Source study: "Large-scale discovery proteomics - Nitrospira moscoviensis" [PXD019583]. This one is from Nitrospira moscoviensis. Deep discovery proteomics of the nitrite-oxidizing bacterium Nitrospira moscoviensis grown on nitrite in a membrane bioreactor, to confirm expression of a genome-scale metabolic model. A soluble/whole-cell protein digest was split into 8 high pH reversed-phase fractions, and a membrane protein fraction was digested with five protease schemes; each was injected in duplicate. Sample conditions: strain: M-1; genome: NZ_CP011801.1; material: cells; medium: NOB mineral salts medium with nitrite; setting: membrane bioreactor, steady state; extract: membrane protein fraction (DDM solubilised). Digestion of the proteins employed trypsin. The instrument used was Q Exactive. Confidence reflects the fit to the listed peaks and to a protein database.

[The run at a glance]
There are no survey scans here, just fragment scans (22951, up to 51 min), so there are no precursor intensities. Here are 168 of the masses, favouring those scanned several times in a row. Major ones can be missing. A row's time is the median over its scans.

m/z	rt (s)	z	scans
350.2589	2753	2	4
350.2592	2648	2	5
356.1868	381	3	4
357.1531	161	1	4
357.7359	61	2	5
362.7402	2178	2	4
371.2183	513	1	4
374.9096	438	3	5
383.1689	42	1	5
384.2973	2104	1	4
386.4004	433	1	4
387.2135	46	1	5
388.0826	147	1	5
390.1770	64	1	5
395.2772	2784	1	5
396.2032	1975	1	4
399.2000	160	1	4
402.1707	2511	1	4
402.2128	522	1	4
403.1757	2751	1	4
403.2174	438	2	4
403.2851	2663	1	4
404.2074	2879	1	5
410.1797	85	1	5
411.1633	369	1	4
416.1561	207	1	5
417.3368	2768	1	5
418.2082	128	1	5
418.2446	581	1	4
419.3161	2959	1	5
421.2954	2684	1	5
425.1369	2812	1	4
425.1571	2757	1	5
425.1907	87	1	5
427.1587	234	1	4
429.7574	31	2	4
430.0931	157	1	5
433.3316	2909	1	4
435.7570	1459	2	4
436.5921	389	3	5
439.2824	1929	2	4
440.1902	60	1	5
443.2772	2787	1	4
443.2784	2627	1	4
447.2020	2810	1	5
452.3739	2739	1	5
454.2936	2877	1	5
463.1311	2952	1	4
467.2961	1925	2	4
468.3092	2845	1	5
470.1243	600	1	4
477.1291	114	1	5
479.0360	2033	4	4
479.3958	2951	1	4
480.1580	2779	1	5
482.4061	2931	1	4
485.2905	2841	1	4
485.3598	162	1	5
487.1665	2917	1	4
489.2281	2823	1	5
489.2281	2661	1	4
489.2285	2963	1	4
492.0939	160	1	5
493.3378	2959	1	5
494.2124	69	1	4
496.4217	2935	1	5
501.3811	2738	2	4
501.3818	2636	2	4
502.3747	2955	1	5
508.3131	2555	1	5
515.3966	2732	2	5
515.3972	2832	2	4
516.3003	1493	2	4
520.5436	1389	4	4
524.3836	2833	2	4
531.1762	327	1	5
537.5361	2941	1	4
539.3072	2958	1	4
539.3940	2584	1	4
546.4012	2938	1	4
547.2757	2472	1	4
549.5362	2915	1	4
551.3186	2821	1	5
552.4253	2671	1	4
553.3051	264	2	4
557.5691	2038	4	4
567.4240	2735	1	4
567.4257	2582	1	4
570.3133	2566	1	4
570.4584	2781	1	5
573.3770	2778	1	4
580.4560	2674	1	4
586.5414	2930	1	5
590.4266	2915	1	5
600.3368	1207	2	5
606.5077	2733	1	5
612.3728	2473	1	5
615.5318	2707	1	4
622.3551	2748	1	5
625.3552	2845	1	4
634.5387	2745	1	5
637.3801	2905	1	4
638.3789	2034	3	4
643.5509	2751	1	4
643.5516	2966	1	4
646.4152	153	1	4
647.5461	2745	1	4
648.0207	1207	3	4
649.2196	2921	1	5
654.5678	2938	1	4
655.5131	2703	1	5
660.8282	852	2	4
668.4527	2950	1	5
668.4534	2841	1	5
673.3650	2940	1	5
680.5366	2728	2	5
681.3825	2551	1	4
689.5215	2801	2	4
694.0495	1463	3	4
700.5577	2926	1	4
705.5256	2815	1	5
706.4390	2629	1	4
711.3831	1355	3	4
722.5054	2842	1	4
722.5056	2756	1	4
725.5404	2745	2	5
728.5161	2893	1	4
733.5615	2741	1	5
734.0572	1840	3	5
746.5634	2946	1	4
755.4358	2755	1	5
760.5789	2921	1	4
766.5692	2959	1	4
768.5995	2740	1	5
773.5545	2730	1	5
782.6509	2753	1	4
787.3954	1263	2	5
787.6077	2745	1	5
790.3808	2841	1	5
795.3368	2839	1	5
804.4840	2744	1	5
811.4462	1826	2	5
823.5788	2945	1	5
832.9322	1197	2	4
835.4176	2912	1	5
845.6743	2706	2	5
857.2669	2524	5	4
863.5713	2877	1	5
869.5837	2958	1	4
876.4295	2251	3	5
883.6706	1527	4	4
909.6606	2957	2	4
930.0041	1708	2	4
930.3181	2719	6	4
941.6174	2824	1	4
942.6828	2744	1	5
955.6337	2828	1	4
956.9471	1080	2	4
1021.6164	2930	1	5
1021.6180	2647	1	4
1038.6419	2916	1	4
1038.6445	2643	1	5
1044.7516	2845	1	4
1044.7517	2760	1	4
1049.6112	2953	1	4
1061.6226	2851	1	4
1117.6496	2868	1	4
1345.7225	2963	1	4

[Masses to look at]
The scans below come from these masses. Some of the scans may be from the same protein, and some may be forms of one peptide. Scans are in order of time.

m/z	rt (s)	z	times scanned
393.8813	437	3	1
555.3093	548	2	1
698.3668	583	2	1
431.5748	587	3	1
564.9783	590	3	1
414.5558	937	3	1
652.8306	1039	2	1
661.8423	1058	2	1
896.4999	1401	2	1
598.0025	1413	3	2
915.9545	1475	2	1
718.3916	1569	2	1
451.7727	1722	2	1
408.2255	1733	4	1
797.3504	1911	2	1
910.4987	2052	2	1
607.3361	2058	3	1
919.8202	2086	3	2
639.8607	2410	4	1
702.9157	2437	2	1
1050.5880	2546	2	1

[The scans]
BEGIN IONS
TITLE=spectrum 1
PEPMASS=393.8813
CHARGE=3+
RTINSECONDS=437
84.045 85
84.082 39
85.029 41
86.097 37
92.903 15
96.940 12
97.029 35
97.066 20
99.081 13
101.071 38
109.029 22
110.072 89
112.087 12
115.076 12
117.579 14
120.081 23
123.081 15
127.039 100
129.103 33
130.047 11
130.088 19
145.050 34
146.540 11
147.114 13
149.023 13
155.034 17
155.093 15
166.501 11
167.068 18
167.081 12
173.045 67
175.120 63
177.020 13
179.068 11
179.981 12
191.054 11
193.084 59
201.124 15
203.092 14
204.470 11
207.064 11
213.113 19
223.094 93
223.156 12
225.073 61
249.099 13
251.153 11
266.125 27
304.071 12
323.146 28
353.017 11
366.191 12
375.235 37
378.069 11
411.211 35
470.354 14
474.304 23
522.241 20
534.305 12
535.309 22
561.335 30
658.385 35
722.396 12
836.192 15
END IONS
Candidate: HQGAQPSVTVR (high, 99%)
Protein: Small ribosomal subunit protein bS16 (rpsP, A0A0K2GGK0)
Identified fragments: 175.12 -> y1, 375.24 -> y3, 474.30 -> y4, 561.34 -> y5, 658.39 -> y6, 266.13 -> b2, 323.15 -> b3, 522.24 -> b5, 249.10 -> b2-NH3, 84.05 -> imm Q-NH3, 101.07 -> imm Q, 110.07 -> imm H, 112.09 -> imm R-NH3

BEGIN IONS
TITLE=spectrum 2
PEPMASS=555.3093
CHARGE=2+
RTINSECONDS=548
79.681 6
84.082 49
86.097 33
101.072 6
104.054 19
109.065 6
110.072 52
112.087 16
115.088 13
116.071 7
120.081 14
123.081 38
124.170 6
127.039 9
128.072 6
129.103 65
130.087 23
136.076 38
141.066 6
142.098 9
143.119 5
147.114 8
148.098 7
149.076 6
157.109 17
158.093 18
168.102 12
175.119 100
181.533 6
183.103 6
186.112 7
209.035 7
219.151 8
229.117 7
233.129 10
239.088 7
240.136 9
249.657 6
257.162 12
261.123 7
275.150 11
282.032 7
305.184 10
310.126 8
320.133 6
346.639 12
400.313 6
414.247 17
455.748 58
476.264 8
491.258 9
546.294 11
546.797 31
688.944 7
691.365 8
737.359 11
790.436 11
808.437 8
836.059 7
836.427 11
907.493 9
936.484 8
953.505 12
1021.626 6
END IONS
Candidate: RYVGSSSVVR (high, 99%)
Protein: Protein TolB (tolB, A0A0K2GGW8)
Identified fragments: 175.12 -> y1, 790.44 -> y8, 953.51 -> y9, 476.26 -> b4, 737.36 -> b7, 836.43 -> b8, 157.11 -> y1-H2O, 158.09 -> y1-NH3, 257.16 -> y2-NH3, 936.48 -> y9-NH3, 808.44 -> a8, 546.80 -> prec-NH3++, 112.09 -> imm R-NH3, 136.08 -> imm Y

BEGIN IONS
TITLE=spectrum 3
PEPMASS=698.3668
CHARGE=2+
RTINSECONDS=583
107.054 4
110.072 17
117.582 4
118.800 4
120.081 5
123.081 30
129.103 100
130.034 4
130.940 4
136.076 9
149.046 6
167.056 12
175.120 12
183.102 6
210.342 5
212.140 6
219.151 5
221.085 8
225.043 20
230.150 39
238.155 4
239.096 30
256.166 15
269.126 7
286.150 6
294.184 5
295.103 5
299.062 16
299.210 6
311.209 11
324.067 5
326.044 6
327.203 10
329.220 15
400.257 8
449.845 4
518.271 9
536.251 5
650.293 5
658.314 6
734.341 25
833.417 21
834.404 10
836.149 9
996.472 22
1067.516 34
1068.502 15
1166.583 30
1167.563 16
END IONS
Candidate: TKVAYVSEQGSAR (high, 99%)
Protein: Protein TolB (tolB, A0A0K2GGW8)
Identified fragments: 175.12 -> y1, 518.27 -> y5, 734.34 -> y7, 833.42 -> y8, 996.47 -> y9, 1067.52 -> y10, 1166.58 -> y11, 230.15 -> b2, 329.22 -> b3, 400.26 -> b4, 212.14 -> b2-H2O, 311.21 -> b3-H2O, 299.21 -> KVA internal, 136.08 -> imm Y

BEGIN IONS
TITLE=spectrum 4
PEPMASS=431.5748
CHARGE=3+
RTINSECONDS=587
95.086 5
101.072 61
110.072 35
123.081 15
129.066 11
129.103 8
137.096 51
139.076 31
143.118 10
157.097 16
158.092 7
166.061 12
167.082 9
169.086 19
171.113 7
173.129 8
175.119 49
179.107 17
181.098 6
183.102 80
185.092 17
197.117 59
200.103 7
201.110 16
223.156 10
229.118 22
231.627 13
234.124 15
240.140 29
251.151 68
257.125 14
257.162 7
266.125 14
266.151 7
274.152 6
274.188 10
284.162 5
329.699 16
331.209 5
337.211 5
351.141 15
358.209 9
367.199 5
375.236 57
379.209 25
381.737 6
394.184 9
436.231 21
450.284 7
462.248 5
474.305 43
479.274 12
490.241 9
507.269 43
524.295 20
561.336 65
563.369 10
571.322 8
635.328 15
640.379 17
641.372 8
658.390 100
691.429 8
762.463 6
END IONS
Relative to scan 1, this peptide measures about 113.08 Da heavier. Recurring here: scan 1's y1, y3, y4, y5 and y6. Moved by the same mass: scan 1's b2 to 379.21 (b3 here), b3 to 436.23 (b4 here), b5 to 635.33 (b6 here).
Candidate: LHQGAQPSVTVR (high, 99%)
Protein: Small ribosomal subunit protein bS16 (rpsP, A0A0K2GGK0)
Identified fragments: 175.12 -> y1, 274.19 -> y2, 375.24 -> y3, 474.31 -> y4, 561.34 -> y5, 658.39 -> y6, 329.70 -> y6++, 251.15 -> b2, 379.21 -> b3, 436.23 -> b4, 507.27 -> b5, 635.33 -> b6, 158.09 -> y1-NH3, 257.16 -> y2-NH3, 358.21 -> y3-NH3, 640.38 -> y6-H2O, 490.24 -> b5-NH3, 223.16 -> a2, 479.27 -> a5, 129.07 -> GA internal, 157.10 -> PS-CO internal, 167.08 -> PS-H2O internal, 185.09 -> PS internal, 200.10 -> AQ internal, 257.13 -> QGA internal, 266.13 -> HQ internal, 266.15 -> PSV-H2O internal, 284.16 -> PSV internal, 394.18 -> HQGA internal, 101.07 -> imm Q, 110.07 -> imm H

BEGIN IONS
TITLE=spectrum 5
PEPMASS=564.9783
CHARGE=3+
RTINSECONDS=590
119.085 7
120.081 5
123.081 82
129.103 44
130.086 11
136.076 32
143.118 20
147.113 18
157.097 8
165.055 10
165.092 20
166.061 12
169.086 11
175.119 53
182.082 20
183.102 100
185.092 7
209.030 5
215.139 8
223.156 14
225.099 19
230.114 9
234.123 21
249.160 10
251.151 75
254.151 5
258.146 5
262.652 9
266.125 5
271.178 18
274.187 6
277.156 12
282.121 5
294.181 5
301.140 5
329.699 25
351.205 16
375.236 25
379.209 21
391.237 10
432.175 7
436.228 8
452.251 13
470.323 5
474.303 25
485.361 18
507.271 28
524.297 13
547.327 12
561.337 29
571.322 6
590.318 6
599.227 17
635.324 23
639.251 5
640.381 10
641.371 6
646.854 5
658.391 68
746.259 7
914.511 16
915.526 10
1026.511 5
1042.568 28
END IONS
Compared with scan 4, this peptide measures about 400.21 Da heavier. The peaks in common include that scan's y1, y2, y3, y4, y5, y6 and y6++.
Candidate: LTWLHQGAQPSVTVR (high, 99%)
Protein: Small ribosomal subunit protein bS16 (rpsP, A0A0K2GGK0)
Identified fragments: 175.12 -> y1, 274.19 -> y2, 375.24 -> y3, 474.30 -> y4, 561.34 -> y5, 658.39 -> y6, 329.70 -> y6++, 914.51 -> y9, 1042.57 -> y10, 590.32 -> y11++, 646.85 -> y12++, 215.14 -> b2, 640.38 -> y6-H2O, 379.21 -> LHQ internal, 436.23 -> LHQG internal

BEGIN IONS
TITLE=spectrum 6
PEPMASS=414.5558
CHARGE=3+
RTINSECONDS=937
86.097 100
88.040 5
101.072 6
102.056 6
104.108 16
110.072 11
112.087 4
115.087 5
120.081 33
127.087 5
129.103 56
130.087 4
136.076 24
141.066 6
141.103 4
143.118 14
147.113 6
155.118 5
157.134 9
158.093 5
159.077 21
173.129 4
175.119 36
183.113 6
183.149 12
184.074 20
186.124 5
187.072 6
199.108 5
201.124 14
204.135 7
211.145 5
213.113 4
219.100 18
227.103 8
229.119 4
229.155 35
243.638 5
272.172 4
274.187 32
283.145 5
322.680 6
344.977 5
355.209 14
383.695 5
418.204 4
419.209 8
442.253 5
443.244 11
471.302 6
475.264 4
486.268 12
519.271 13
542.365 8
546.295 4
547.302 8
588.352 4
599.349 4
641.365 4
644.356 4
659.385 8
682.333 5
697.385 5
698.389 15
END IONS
Candidate: DAGLPELKQDR (high, 99%)
Protein: Small ribosomal subunit protein bS16 (rpsP, A0A0K2GGK0)
Identified fragments: 175.12 -> y1, 418.20 -> y3, 546.30 -> y4, 659.39 -> y5, 443.24 -> y7++, 187.07 -> b2, 158.09 -> y1-NH3, 88.04 -> a1, 159.08 -> a2, 86.10 -> imm L/I, 101.07 -> imm Q, 102.06 -> imm E, 112.09 -> imm R-NH3

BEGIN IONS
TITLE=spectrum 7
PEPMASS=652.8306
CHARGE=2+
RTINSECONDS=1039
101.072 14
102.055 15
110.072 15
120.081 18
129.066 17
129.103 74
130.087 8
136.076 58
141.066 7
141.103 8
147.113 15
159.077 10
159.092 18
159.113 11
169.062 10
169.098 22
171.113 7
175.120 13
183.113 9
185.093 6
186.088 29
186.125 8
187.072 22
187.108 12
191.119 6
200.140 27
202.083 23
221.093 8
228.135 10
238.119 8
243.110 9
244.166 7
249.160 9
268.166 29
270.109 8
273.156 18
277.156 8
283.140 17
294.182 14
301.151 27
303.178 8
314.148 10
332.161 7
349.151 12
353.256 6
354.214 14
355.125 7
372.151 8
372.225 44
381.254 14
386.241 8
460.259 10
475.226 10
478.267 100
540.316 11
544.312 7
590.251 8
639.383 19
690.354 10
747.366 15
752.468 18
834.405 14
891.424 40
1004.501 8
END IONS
Candidate: VSNLGSGPDPSFK (high, 99%)
Protein: Protein TolB (tolB, A0A0K2GGW8)
Identified fragments: 147.11 -> y1, 294.18 -> y2, 478.27 -> y4, 690.35 -> y6, 747.37 -> y7, 834.41 -> y8, 891.42 -> y9, 1004.50 -> y10, 187.11 -> b2, 301.15 -> b3, 129.10 -> y1-H2O, 130.09 -> y1-NH3, 277.16 -> y2-NH3, 460.26 -> y4-H2O, 169.10 -> b2-H2O, 283.14 -> b3-H2O, 159.11 -> a2, 273.16 -> a3, 202.08 -> GSG internal, 270.11 -> GPD internal, 314.15 -> PSF-H2O internal, 332.16 -> PSF internal, 120.08 -> imm F

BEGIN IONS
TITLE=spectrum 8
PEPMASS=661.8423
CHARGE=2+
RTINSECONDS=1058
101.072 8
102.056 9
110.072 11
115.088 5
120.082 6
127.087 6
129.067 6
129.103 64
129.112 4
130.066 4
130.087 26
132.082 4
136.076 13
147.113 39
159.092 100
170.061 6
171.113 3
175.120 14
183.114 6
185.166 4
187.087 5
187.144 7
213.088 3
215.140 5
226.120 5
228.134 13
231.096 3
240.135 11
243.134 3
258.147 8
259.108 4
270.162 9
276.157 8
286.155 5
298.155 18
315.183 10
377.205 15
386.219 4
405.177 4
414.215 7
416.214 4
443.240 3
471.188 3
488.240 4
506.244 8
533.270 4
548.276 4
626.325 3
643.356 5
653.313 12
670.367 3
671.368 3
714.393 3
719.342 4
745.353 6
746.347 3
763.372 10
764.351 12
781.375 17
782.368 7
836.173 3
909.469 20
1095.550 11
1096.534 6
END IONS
Candidate: AGVWKQFETEK (high, 99%)
Protein: Small ribosomal subunit protein bS16 (rpsP, A0A0K2GGK0)
Identified fragments: 147.11 -> y1, 276.16 -> y2, 377.21 -> y3, 506.24 -> y4, 653.31 -> y5, 781.38 -> y6, 909.47 -> y7, 1095.55 -> y8, 548.28 -> y8++, 626.33 -> y10++, 129.07 -> b2, 228.13 -> b3, 414.22 -> b4, 670.37 -> b6, 129.10 -> y1-H2O, 130.09 -> y1-NH3, 258.15 -> y2-H2O, 488.24 -> y4-H2O, 763.37 -> y6-H2O, 764.35 -> y6-NH3, 101.07 -> a2, 386.22 -> a4, 213.09 -> ET-H2O internal, 231.10 -> ET internal, 286.16 -> VW internal, 315.18 -> WK internal, 405.18 -> QFE internal, 443.24 -> WKQ internal, 533.27 -> KQFE internal, 102.06 -> imm E, 120.08 -> imm F, 159.09 -> imm W

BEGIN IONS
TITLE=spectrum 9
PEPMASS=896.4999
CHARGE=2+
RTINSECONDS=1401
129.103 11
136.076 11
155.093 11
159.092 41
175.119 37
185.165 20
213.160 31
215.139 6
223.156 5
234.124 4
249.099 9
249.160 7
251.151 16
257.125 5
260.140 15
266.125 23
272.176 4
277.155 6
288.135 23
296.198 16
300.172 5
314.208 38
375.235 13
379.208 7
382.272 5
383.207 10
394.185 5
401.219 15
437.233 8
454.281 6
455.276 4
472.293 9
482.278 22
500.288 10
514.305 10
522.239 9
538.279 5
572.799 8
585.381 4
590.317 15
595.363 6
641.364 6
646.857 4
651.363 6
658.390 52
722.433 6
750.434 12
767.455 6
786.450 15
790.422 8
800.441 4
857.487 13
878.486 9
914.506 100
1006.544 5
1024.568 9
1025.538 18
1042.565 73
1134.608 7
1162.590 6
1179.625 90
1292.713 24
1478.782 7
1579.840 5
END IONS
Compared with scan 5, the neutral mass is about 99.07 Da heavier. Shared peaks include that scan's y1, y3, y6, y9, y10, y11++ and y12++. Moved by the same mass: scan 5's b2 to 314.21 (b3 here).
Candidate: VLTWLHQGAQPSVTVR (high, 99%)
Protein: Small ribosomal subunit protein bS16 (rpsP, A0A0K2GGK0)
Identified fragments: 175.12 -> y1, 375.24 -> y3, 658.39 -> y6, 786.45 -> y7, 857.49 -> y8, 914.51 -> y9, 1042.57 -> y10, 1179.63 -> y11, 590.32 -> y11++, 1292.71 -> y12, 646.86 -> y12++, 1478.78 -> y13, 1579.84 -> y14, 790.42 -> y14++, 213.16 -> b2, 314.21 -> b3, 500.29 -> b4, 750.43 -> b6, 878.49 -> b7, 1006.54 -> b9, 1134.61 -> b10, 641.36 -> y6-NH3, 1025.54 -> y10-NH3, 1162.59 -> y11-NH3, 296.20 -> b3-H2O, 482.28 -> b4-H2O, 595.36 -> b5-H2O, 800.44 -> b15-H2O++, 185.17 -> a2, 472.29 -> a4, 722.43 -> a6, 215.14 -> LT internal, 223.16 -> LH-CO internal, 251.15 -> LH internal, 257.13 -> QGA internal, 260.14 -> TW-CO internal, 266.13 -> HQ internal, 272.18 -> WL-CO internal, 288.14 -> TW internal, 300.17 -> WL internal, 379.21 -> LHQ internal, 383.21 -> LTW-H2O internal, 394.19 -> HQGA internal, 401.22 -> LTW internal, 437.23 -> WLH internal, 514.31 -> LTWL internal, 538.28 -> TWLH internal, 159.09 -> imm W

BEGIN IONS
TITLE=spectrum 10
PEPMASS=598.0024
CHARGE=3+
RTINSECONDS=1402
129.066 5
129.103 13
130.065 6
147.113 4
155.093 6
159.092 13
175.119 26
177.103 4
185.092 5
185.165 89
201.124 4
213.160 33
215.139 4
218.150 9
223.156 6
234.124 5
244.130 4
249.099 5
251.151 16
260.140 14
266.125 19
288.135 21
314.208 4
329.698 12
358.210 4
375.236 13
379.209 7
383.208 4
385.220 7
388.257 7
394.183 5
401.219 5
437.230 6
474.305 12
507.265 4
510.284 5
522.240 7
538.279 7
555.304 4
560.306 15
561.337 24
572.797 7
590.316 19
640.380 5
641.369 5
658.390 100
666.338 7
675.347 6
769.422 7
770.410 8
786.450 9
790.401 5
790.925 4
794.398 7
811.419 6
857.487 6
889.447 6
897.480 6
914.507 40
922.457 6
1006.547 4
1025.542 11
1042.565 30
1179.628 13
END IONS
Same neutral mass as scan 9, in a different charge state and at about the same time. The peaks in common include that scan's y3, y6, y7, y8, y9, y10, y11 and y11++.
Candidate: VLTWLHQGAQPSVTVR (high, 99%)
Protein: Small ribosomal subunit protein bS16 (rpsP, A0A0K2GGK0)
Identified fragments: 175.12 -> y1, 375.24 -> y3, 474.31 -> y4, 561.34 -> y5, 658.39 -> y6, 329.70 -> y6++, 786.45 -> y7, 857.49 -> y8, 914.51 -> y9, 1042.57 -> y10, 1179.63 -> y11, 590.32 -> y11++, 213.16 -> b2, 314.21 -> b3, 1006.55 -> b9, 358.21 -> y3-NH3, 640.38 -> y6-H2O, 641.37 -> y6-NH3, 769.42 -> y7-NH3, 897.48 -> y9-NH3, 1025.54 -> y10-NH3, 185.17 -> a2, 129.07 -> GA internal, 185.09 -> PS internal, 201.12 -> VT internal, 215.14 -> LT internal, 223.16 -> LH-CO internal, 251.15 -> LH internal, 260.14 -> TW-CO internal, 266.13 -> HQ internal, 288.14 -> TW internal, 379.21 -> LHQ internal, 383.21 -> LTW-H2O internal, 394.18 -> HQGA internal, 401.22 -> LTW internal, 437.23 -> WLH internal, 538.28 -> TWLH internal, 159.09 -> imm W
Likely also present: GFDKQVDVKETGSVIQVGDGIAK, 4+, precursor 598.32. Ions: 147.11 -> y1, 218.15 -> y2, 388.26 -> y4, 560.31 -> y6, 675.35 -> b6, 889.45 -> b8

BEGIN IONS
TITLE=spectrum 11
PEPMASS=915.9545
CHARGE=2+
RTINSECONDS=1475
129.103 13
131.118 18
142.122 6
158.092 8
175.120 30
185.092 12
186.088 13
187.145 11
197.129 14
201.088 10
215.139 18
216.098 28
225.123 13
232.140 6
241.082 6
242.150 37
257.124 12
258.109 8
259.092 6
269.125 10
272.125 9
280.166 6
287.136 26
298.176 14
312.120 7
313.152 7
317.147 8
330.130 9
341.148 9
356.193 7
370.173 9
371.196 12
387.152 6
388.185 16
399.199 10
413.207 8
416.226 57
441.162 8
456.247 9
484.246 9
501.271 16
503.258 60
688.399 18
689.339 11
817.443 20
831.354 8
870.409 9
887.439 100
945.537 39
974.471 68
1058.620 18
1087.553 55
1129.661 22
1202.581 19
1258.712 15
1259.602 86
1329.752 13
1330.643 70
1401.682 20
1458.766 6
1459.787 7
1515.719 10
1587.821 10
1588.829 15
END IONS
Candidate: LTTNAAGDLSPTWSPSGR (high, 99%)
Protein: Protein TolB (tolB, A0A0K2GGW8)
Identified fragments: 175.12 -> y1, 232.14 -> y2, 416.23 -> y4, 503.26 -> y5, 689.34 -> y6, 887.44 -> y8, 974.47 -> y9, 1087.55 -> y10, 1202.58 -> y11, 1259.60 -> y12, 1330.64 -> y13, 1401.68 -> y14, 1515.72 -> y15, 215.14 -> b2, 501.27 -> b5, 158.09 -> y1-NH3, 399.20 -> y4-NH3, 870.41 -> y8-NH3, 197.13 -> b2-H2O, 298.18 -> b3-H2O, 413.21 -> b4-NH3, 484.25 -> b5-NH3, 187.15 -> a2, 185.09 -> SP internal, 186.09 -> NA internal, 216.10 -> TN internal, 257.12 -> NAA internal, 269.13 -> TNA-H2O internal, 272.13 -> SPS internal, 287.14 -> TNA internal, 317.15 -> TTN internal, 388.19 -> TTNA internal
Likely also present: LQEEAEAIKESALLER, 2+, precursor 914.99. Ions: 242.15 -> b2, 371.20 -> b3, 688.40 -> y6, 817.44 -> y7, 945.54 -> y8, 1058.62 -> y9, 1129.66 -> y10, 1587.82 -> y14

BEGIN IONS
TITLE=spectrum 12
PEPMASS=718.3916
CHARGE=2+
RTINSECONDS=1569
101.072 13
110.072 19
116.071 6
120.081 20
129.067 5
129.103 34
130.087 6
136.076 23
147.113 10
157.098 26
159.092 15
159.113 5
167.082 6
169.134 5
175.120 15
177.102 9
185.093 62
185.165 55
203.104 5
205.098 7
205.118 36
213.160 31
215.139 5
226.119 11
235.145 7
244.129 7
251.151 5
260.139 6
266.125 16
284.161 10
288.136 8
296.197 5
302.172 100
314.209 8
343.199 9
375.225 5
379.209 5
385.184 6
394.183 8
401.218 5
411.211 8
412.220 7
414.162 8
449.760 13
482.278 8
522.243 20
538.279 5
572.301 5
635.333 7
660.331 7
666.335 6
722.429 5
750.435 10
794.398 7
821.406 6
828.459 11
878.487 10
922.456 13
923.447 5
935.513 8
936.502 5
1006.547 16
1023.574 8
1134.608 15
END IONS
Compared with scan 9, this peptide measures about 356.22 Da lighter. The peaks in common include scan 9's b2, b3, b6, b7, b9 and b10. Moved by the same mass: scan 9's y6 to 302.17 (y3 here), y12 to 936.50 (y9 here).
Candidate: VLTWLHQGAQPSV (high, 99%)
Protein: Small ribosomal subunit protein bS16 (rpsP, A0A0K2GGK0)
Identified fragments: 205.12 -> y2, 302.17 -> y3, 936.50 -> y9, 213.16 -> b2, 314.21 -> b3, 750.44 -> b6, 878.49 -> b7, 935.51 -> b8, 1006.55 -> b9, 1134.61 -> b10, 284.16 -> y3-H2O, 412.22 -> y4-H2O, 296.20 -> b3-H2O, 482.28 -> b4-H2O, 185.17 -> a2, 129.07 -> GA internal, 157.10 -> PS-CO internal, 167.08 -> PS-H2O internal, 185.09 -> PS internal, 215.14 -> LT internal, 226.12 -> QP internal, 251.15 -> LH internal, 260.14 -> TW-CO internal, 266.13 -> HQ internal, 288.14 -> TW internal, 379.21 -> LHQ internal, 385.18 -> QGAQ internal, 394.18 -> HQGA internal, 401.22 -> LTW internal, 538.28 -> TWLH internal, 101.07 -> imm Q, 110.07 -> imm H, 159.09 -> imm W

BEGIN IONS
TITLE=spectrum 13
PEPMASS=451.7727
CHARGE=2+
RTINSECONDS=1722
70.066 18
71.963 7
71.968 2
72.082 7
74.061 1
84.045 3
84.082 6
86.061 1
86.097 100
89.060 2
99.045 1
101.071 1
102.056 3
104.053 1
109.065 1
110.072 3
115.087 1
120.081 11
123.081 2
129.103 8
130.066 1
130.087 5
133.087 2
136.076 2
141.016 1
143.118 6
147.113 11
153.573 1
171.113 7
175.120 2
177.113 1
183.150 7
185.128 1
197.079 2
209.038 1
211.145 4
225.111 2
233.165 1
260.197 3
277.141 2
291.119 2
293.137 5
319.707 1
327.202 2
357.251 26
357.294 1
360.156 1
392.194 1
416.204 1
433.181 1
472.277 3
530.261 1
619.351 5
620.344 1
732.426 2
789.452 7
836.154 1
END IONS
Candidate: LGIFDPLK (high, 99%)
Protein: Small ribosomal subunit protein bS16 (rpsP, A0A0K2GGK0)
Identified fragments: 147.11 -> y1, 260.20 -> y2, 357.25 -> y3, 472.28 -> y4, 619.35 -> y5, 732.43 -> y6, 789.45 -> y7, 171.11 -> b2, 129.10 -> y1-H2O, 130.09 -> y1-NH3, 143.12 -> a2, 183.15 -> PL-CO internal, 211.15 -> PL internal, 360.16 -> FDP internal, 70.07 -> imm P, 84.08 -> imm K-NH3, 86.10 -> imm L/I, 120.08 -> imm F

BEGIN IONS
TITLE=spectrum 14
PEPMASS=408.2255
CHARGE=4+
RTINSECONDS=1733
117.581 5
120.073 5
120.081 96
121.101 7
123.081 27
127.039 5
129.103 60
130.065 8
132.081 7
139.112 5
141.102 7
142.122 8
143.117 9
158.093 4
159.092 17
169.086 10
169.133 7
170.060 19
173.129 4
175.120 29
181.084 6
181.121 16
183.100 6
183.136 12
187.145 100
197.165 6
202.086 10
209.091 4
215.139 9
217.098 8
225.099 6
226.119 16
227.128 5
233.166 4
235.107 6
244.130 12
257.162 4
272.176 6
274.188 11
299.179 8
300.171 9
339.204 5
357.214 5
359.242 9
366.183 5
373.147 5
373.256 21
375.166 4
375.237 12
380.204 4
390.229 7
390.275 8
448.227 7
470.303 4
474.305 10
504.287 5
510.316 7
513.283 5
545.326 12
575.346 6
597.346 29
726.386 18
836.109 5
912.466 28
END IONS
Candidate: TLFDKIWESHVVR (high, 99%)
Protein: 3-isopropylmalate dehydratase large subunit (leuC, A0A0K2GK01)
Identified fragments: 175.12 -> y1, 274.19 -> y2, 373.26 -> y3, 510.32 -> y4, 597.35 -> y5, 299.18 -> y5++, 726.39 -> y6, 912.47 -> y7, 513.28 -> y8++, 215.14 -> b2, 158.09 -> y1-NH3, 257.16 -> y2-NH3, 448.23 -> y7-NH3++, 187.15 -> a2, 225.10 -> SH internal, 244.13 -> DK internal, 272.18 -> IW-CO internal, 300.17 -> IW internal, 357.21 -> DKI internal, 120.08 -> imm F, 159.09 -> imm W

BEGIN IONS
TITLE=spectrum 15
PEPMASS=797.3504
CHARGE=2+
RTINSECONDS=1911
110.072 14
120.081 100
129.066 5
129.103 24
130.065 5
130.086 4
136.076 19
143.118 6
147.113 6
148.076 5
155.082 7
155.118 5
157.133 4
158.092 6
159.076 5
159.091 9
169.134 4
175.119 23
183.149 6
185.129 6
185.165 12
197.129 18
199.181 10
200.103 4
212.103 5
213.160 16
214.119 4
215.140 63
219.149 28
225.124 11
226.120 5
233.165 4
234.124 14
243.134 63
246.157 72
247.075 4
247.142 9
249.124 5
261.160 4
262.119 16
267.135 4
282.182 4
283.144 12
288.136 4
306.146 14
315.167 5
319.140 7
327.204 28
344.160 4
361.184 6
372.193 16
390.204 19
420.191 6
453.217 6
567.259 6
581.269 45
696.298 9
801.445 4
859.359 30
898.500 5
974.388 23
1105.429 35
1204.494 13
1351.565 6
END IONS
Candidate: ELFVMDYDGYDAR (high, 99%)
Protein: Protein TolB (tolB, A0A0K2GGW8)
Identified fragments: 175.12 -> y1, 246.16 -> y2, 361.18 -> y3, 581.27 -> y5, 696.30 -> y6, 859.36 -> y7, 974.39 -> y8, 1105.43 -> y9, 1204.49 -> y10, 1351.57 -> y11, 243.13 -> b2, 390.20 -> b3, 158.09 -> y1-NH3, 344.16 -> y3-NH3, 225.12 -> b2-H2O, 372.19 -> b3-H2O, 215.14 -> a2, 233.17 -> LF-CO internal, 247.08 -> MD internal, 261.16 -> LF internal, 120.08 -> imm F, 136.08 -> imm Y

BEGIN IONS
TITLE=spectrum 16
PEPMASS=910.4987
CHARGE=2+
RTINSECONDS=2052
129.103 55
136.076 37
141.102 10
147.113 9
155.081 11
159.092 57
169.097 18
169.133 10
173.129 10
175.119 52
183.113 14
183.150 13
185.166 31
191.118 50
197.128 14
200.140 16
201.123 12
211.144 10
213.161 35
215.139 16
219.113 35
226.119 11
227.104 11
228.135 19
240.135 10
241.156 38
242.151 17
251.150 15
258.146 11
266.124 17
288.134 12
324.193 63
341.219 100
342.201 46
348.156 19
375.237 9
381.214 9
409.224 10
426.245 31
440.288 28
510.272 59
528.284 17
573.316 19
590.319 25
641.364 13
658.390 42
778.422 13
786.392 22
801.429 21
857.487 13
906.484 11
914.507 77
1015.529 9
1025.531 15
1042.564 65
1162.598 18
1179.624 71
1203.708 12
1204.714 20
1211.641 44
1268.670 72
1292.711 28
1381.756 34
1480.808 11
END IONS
Against scan 10, the neutral mass is about 28.00 Da heavier. The peaks in common include that scan's y1, y3, y6, y8, y9, y10, y11 and y11++. Shifted by that mass: that scan's b2 to 241.16, b3 to 342.20.
Candidate: [+27.9949]-VLTWLHQGAQPSVTVR (fairly high, 85%)
Protein: Small ribosomal subunit protein bS16 (rpsP, A0A0K2GGK0)
Identified fragments: 175.12 -> y1, 375.24 -> y3, 658.39 -> y6, 857.49 -> y8, 914.51 -> y9, 1042.56 -> y10, 1179.62 -> y11, 590.32 -> y11++, 1292.71 -> y12, 241.16 -> b2, 342.20 -> b3, 528.28 -> b4, 641.36 -> b5, 778.42 -> b6, 906.48 -> b7, 1162.60 -> b10, 1025.53 -> y10-NH3, 324.19 -> b3-H2O, 510.27 -> b4-H2O, 213.16 -> a2, 173.13 -> VT-CO internal, 183.11 -> VT-H2O internal, 197.13 -> LT-H2O internal, 201.12 -> VT internal, 215.14 -> LT internal, 226.12 -> QP internal, 251.15 -> LH internal, 266.12 -> HQ internal, 288.13 -> TW internal, 159.09 -> imm W

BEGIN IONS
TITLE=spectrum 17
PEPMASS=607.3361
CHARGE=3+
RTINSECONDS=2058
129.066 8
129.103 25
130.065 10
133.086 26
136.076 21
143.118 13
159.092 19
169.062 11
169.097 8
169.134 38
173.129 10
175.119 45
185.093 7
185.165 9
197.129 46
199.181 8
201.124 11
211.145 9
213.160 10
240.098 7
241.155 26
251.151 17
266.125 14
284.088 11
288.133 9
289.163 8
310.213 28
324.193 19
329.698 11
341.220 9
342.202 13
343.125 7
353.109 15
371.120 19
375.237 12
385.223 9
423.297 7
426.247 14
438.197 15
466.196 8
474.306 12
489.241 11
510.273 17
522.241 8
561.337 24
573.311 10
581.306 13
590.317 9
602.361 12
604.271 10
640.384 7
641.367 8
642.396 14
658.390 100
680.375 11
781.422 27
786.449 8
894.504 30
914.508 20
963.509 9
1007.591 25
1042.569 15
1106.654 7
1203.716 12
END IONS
The same neutral mass as scan 16, in a different charge state and at about the same time. Shared peaks include scan 16's b3, b5, y1, y3, y6, y9, y10 and y11++.
Candidate: [+27.9949]-VLTWLHQGAQPSVTVR (fairly high, 90%)
Protein: Small ribosomal subunit protein bS16 (rpsP, A0A0K2GGK0)
Identified fragments: 175.12 -> y1, 375.24 -> y3, 474.31 -> y4, 561.34 -> y5, 658.39 -> y6, 329.70 -> y6++, 786.45 -> y7, 914.51 -> y9, 1042.57 -> y10, 590.32 -> y11++, 241.16 -> b2, 342.20 -> b3, 641.37 -> b5, 963.51 -> b8, 640.38 -> y6-H2O, 581.31 -> y11-H2O++, 781.42 -> y14-H2O++, 324.19 -> b3-H2O, 510.27 -> b4-H2O, 213.16 -> a2, 129.07 -> GA internal, 173.13 -> VT-CO internal, 185.09 -> PS internal, 201.12 -> VT internal, 251.15 -> LH internal, 266.13 -> HQ internal, 288.13 -> TW internal, 159.09 -> imm W

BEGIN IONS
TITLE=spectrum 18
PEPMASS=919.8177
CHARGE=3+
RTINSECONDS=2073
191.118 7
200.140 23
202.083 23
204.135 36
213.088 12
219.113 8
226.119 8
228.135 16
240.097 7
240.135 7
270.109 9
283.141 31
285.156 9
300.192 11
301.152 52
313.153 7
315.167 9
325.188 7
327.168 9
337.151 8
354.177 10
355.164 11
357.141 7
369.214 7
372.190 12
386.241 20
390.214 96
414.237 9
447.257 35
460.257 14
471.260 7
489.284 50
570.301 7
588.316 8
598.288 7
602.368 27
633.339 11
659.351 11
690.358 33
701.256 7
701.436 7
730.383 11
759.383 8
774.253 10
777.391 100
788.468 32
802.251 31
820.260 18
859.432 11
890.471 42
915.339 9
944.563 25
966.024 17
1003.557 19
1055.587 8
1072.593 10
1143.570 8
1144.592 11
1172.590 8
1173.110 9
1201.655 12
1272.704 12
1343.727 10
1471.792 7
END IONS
Candidate: VSNLGSGPDPSFKQAAEQGVSVIVWGK (high, 99%)
Protein: Protein TolB (tolB, A0A0K2GGW8)
Identified fragments: 204.14 -> y2, 390.21 -> y3, 489.28 -> y4, 602.37 -> y5, 701.44 -> y6, 788.47 -> y7, 944.56 -> y9, 1201.66 -> y11, 1272.70 -> y12, 1343.73 -> y13, 1471.79 -> y14, 966.02 -> y18++, 1172.59 -> y23++, 301.15 -> b3, 414.24 -> b4, 471.26 -> b5, 1055.59 -> y10-NH3, 283.14 -> b3-H2O, 598.29 -> b7-NH3, 386.24 -> a4, 200.14 -> NL-CO internal, 202.08 -> SN internal, 213.09 -> PD internal, 228.14 -> NL internal, 270.11 -> GPD internal, 285.16 -> NLG internal, 300.19 -> SVI internal, 315.17 -> SNL internal, 357.14 -> SGPD internal, 372.19 -> SNLG internal, 460.26 -> PSFK internal, 588.32 -> PSFKQ internal, 659.35 -> PSFKQA internal

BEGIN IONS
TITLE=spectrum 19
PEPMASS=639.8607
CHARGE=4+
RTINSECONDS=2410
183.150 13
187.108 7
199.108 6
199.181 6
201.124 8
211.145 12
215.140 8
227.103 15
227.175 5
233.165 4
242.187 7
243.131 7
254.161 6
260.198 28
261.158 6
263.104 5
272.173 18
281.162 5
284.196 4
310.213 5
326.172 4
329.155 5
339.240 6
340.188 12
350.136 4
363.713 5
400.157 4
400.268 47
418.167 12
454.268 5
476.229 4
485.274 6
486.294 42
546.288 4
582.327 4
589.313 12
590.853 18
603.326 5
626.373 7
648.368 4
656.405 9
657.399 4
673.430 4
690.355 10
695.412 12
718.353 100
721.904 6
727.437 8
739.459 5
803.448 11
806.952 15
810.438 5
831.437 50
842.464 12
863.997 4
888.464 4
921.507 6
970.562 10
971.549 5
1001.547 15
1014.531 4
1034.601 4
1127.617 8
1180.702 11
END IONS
Candidate: DGRFLEILGIFDPLKDAGLPELK (high, 99%)
Protein: Small ribosomal subunit protein bS16 (rpsP, A0A0K2GGK0)
Identified fragments: 260.20 -> y2, 486.29 -> y4, 656.41 -> y6, 727.44 -> y7, 842.46 -> y8, 970.56 -> y9, 1180.70 -> y11, 590.85 -> y11++, 648.37 -> y12++, 721.90 -> y13++, 806.95 -> y15++, 329.16 -> b3, 476.23 -> b4, 589.31 -> b5, 718.35 -> b6, 831.44 -> b7, 1001.55 -> b9, 242.19 -> y2-H2O, 690.36 -> a6, 803.45 -> a7, 183.15 -> PL-CO internal, 199.11 -> PE-CO internal, 199.18 -> IL-CO internal, 211.15 -> PL internal, 227.10 -> PE internal, 227.18 -> IL internal, 263.10 -> FD internal, 284.20 -> ILG internal, 326.17 -> DPL internal, 339.24 -> PLK internal, 340.19 -> LPE internal, 454.27 -> DPLK internal, 582.33 -> PLKDAG internal

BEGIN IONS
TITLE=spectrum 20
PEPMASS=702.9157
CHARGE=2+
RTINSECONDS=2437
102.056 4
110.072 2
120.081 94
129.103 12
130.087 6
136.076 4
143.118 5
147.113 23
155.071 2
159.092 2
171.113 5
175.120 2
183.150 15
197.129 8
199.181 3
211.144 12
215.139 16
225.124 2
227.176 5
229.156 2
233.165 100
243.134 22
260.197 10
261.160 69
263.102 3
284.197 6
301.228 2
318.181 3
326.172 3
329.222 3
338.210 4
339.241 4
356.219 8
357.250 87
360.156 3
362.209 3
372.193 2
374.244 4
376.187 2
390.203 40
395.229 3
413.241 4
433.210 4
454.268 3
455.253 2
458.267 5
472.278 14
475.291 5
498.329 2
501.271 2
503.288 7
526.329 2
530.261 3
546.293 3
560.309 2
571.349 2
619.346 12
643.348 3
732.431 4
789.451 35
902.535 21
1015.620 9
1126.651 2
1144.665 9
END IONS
Relative to scan 13, this peptide measures about 502.29 Da heavier. The peaks in common include scan 13's y1, y2, y3, y4, y5, y6 and y7.
Candidate: FLEILGIFDPLK (high, 99%)
Protein: Small ribosomal subunit protein bS16 (rpsP, A0A0K2GGK0)
Identified fragments: 147.11 -> y1, 260.20 -> y2, 357.25 -> y3, 472.28 -> y4, 619.35 -> y5, 732.43 -> y6, 789.45 -> y7, 395.23 -> y7++, 902.54 -> y8, 1015.62 -> y9, 1144.67 -> y10, 261.16 -> b2, 390.20 -> b3, 503.29 -> b4, 129.10 -> y1-H2O, 130.09 -> y1-NH3, 339.24 -> y3-H2O, 454.27 -> y4-H2O, 455.25 -> y4-NH3, 1126.65 -> y10-H2O, 372.19 -> b3-H2O, 233.17 -> a2, 362.21 -> a3, 475.29 -> a4, 143.12 -> LG-CO internal, 171.11 -> LG internal, 183.15 -> PL-CO internal, 199.18 -> IL-CO internal, 211.14 -> PL internal, 215.14 -> LE-CO internal, 225.12 -> LE-H2O internal, 227.18 -> IL internal, 243.13 -> LE internal, 263.10 -> FD internal, 284.20 -> ILG internal, 318.18 -> GIF internal, 326.17 -> DPL internal, 338.21 -> LEI-H2O internal, 356.22 -> LEI internal, 360.16 -> FDP internal, 376.19 -> IFD internal, 413.24 -> EILG internal, 433.21 -> GIFD internal, 102.06 -> imm E, 120.08 -> imm F

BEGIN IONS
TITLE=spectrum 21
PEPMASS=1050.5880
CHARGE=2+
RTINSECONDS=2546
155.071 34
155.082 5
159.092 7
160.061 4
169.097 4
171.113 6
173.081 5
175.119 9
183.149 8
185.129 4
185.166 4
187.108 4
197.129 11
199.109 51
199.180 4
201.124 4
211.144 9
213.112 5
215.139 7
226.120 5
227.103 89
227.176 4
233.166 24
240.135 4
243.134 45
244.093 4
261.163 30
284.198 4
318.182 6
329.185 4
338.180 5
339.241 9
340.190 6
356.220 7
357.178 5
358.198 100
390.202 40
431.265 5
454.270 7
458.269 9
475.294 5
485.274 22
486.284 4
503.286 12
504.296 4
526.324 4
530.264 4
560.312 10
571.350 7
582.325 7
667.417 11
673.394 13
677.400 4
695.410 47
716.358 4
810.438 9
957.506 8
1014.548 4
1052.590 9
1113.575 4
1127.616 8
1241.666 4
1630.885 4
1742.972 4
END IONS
Against scan 20, this peptide measures about 695.34 Da heavier. Recurring here: that scan's b2, b3 and b4. Shifted by that mass: scan 20's y3 to 1052.59 (y10 here).
Candidate: FLEILGIFDPLKDAGLPEL (medium, 70%)
Protein: Small ribosomal subunit protein bS16 (rpsP, A0A0K2GGK0), if the peptide is right
Identified fragments: 358.20 -> y3, 1052.59 -> y10, 261.16 -> b2, 390.20 -> b3, 503.29 -> b4, 673.39 -> b6, 1742.97 -> b16, 243.13 -> y2-H2O, 340.19 -> y3-H2O, 485.27 -> b4-H2O, 1127.62 -> b10-H2O, 233.17 -> a2, 475.29 -> a4, 244.09 -> DAG internal, 284.20 -> ILG internal, 318.18 -> GIF internal, 339.24 -> PLK internal, 356.22 -> LEI internal, 357.18 -> DAGL internal, 431.27 -> LGIF internal, 454.27 -> DPLK internal, 582.33 -> PLKDAG internal

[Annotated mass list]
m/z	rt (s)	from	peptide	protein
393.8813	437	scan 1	HQGAQPSVTVR	rpsP
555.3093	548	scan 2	RYVGSSSVVR	tolB
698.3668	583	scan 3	TKVAYVSEQGSAR	tolB
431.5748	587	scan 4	LHQGAQPSVTVR	rpsP
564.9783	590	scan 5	LTWLHQGAQPSVTVR	rpsP
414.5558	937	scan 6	DAGLPELKQDR	rpsP
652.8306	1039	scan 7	VSNLGSGPDPSFK	tolB
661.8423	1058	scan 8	AGVWKQFETEK	rpsP
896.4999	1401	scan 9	VLTWLHQGAQPSVTVR	rpsP
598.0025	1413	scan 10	VLTWLHQGAQPSVTVR	rpsP
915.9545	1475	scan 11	LTTNAAGDLSPTWSPSGR	tolB
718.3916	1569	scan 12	VLTWLHQGAQPSV	rpsP
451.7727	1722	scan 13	LGIFDPLK	rpsP
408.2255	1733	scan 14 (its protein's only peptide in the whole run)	TLFDKIWESHVVR	leuC (rests on one peptide)
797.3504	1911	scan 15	ELFVMDYDGYDAR	tolB
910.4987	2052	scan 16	[+27.9949]-VLTWLHQGAQPSVTVR	rpsP
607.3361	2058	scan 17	[+27.9949]-VLTWLHQGAQPSVTVR	rpsP
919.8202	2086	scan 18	VSNLGSGPDPSFKQAAEQGVSVIVWGK	tolB
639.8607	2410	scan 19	DGRFLEILGIFDPLKDAGLPELK	rpsP
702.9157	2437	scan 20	FLEILGIFDPLK	rpsP
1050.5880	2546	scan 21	FLEILGIFDPLKDAGLPEL (uncertain)	rpsP, if the peptide is right

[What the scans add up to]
- Scans 1, 4, 5, 6, 8, 9, 10, 12, 13, 16, 17, 19 and 20: 10 peptides of Small ribosomal subunit protein bS16 (rpsP, A0A0K2GGK0). These scans cover residues 30-71 and 77-87 of its 96 residues. Scan 21 may belong here too.
- Scans 2, 3, 7, 11, 15 and 18: 6 peptides of Protein TolB (tolB, A0A0K2GGW8). These scans cover residues 86-112, 145-154, 177-202 and 293-310 of its 442 residues.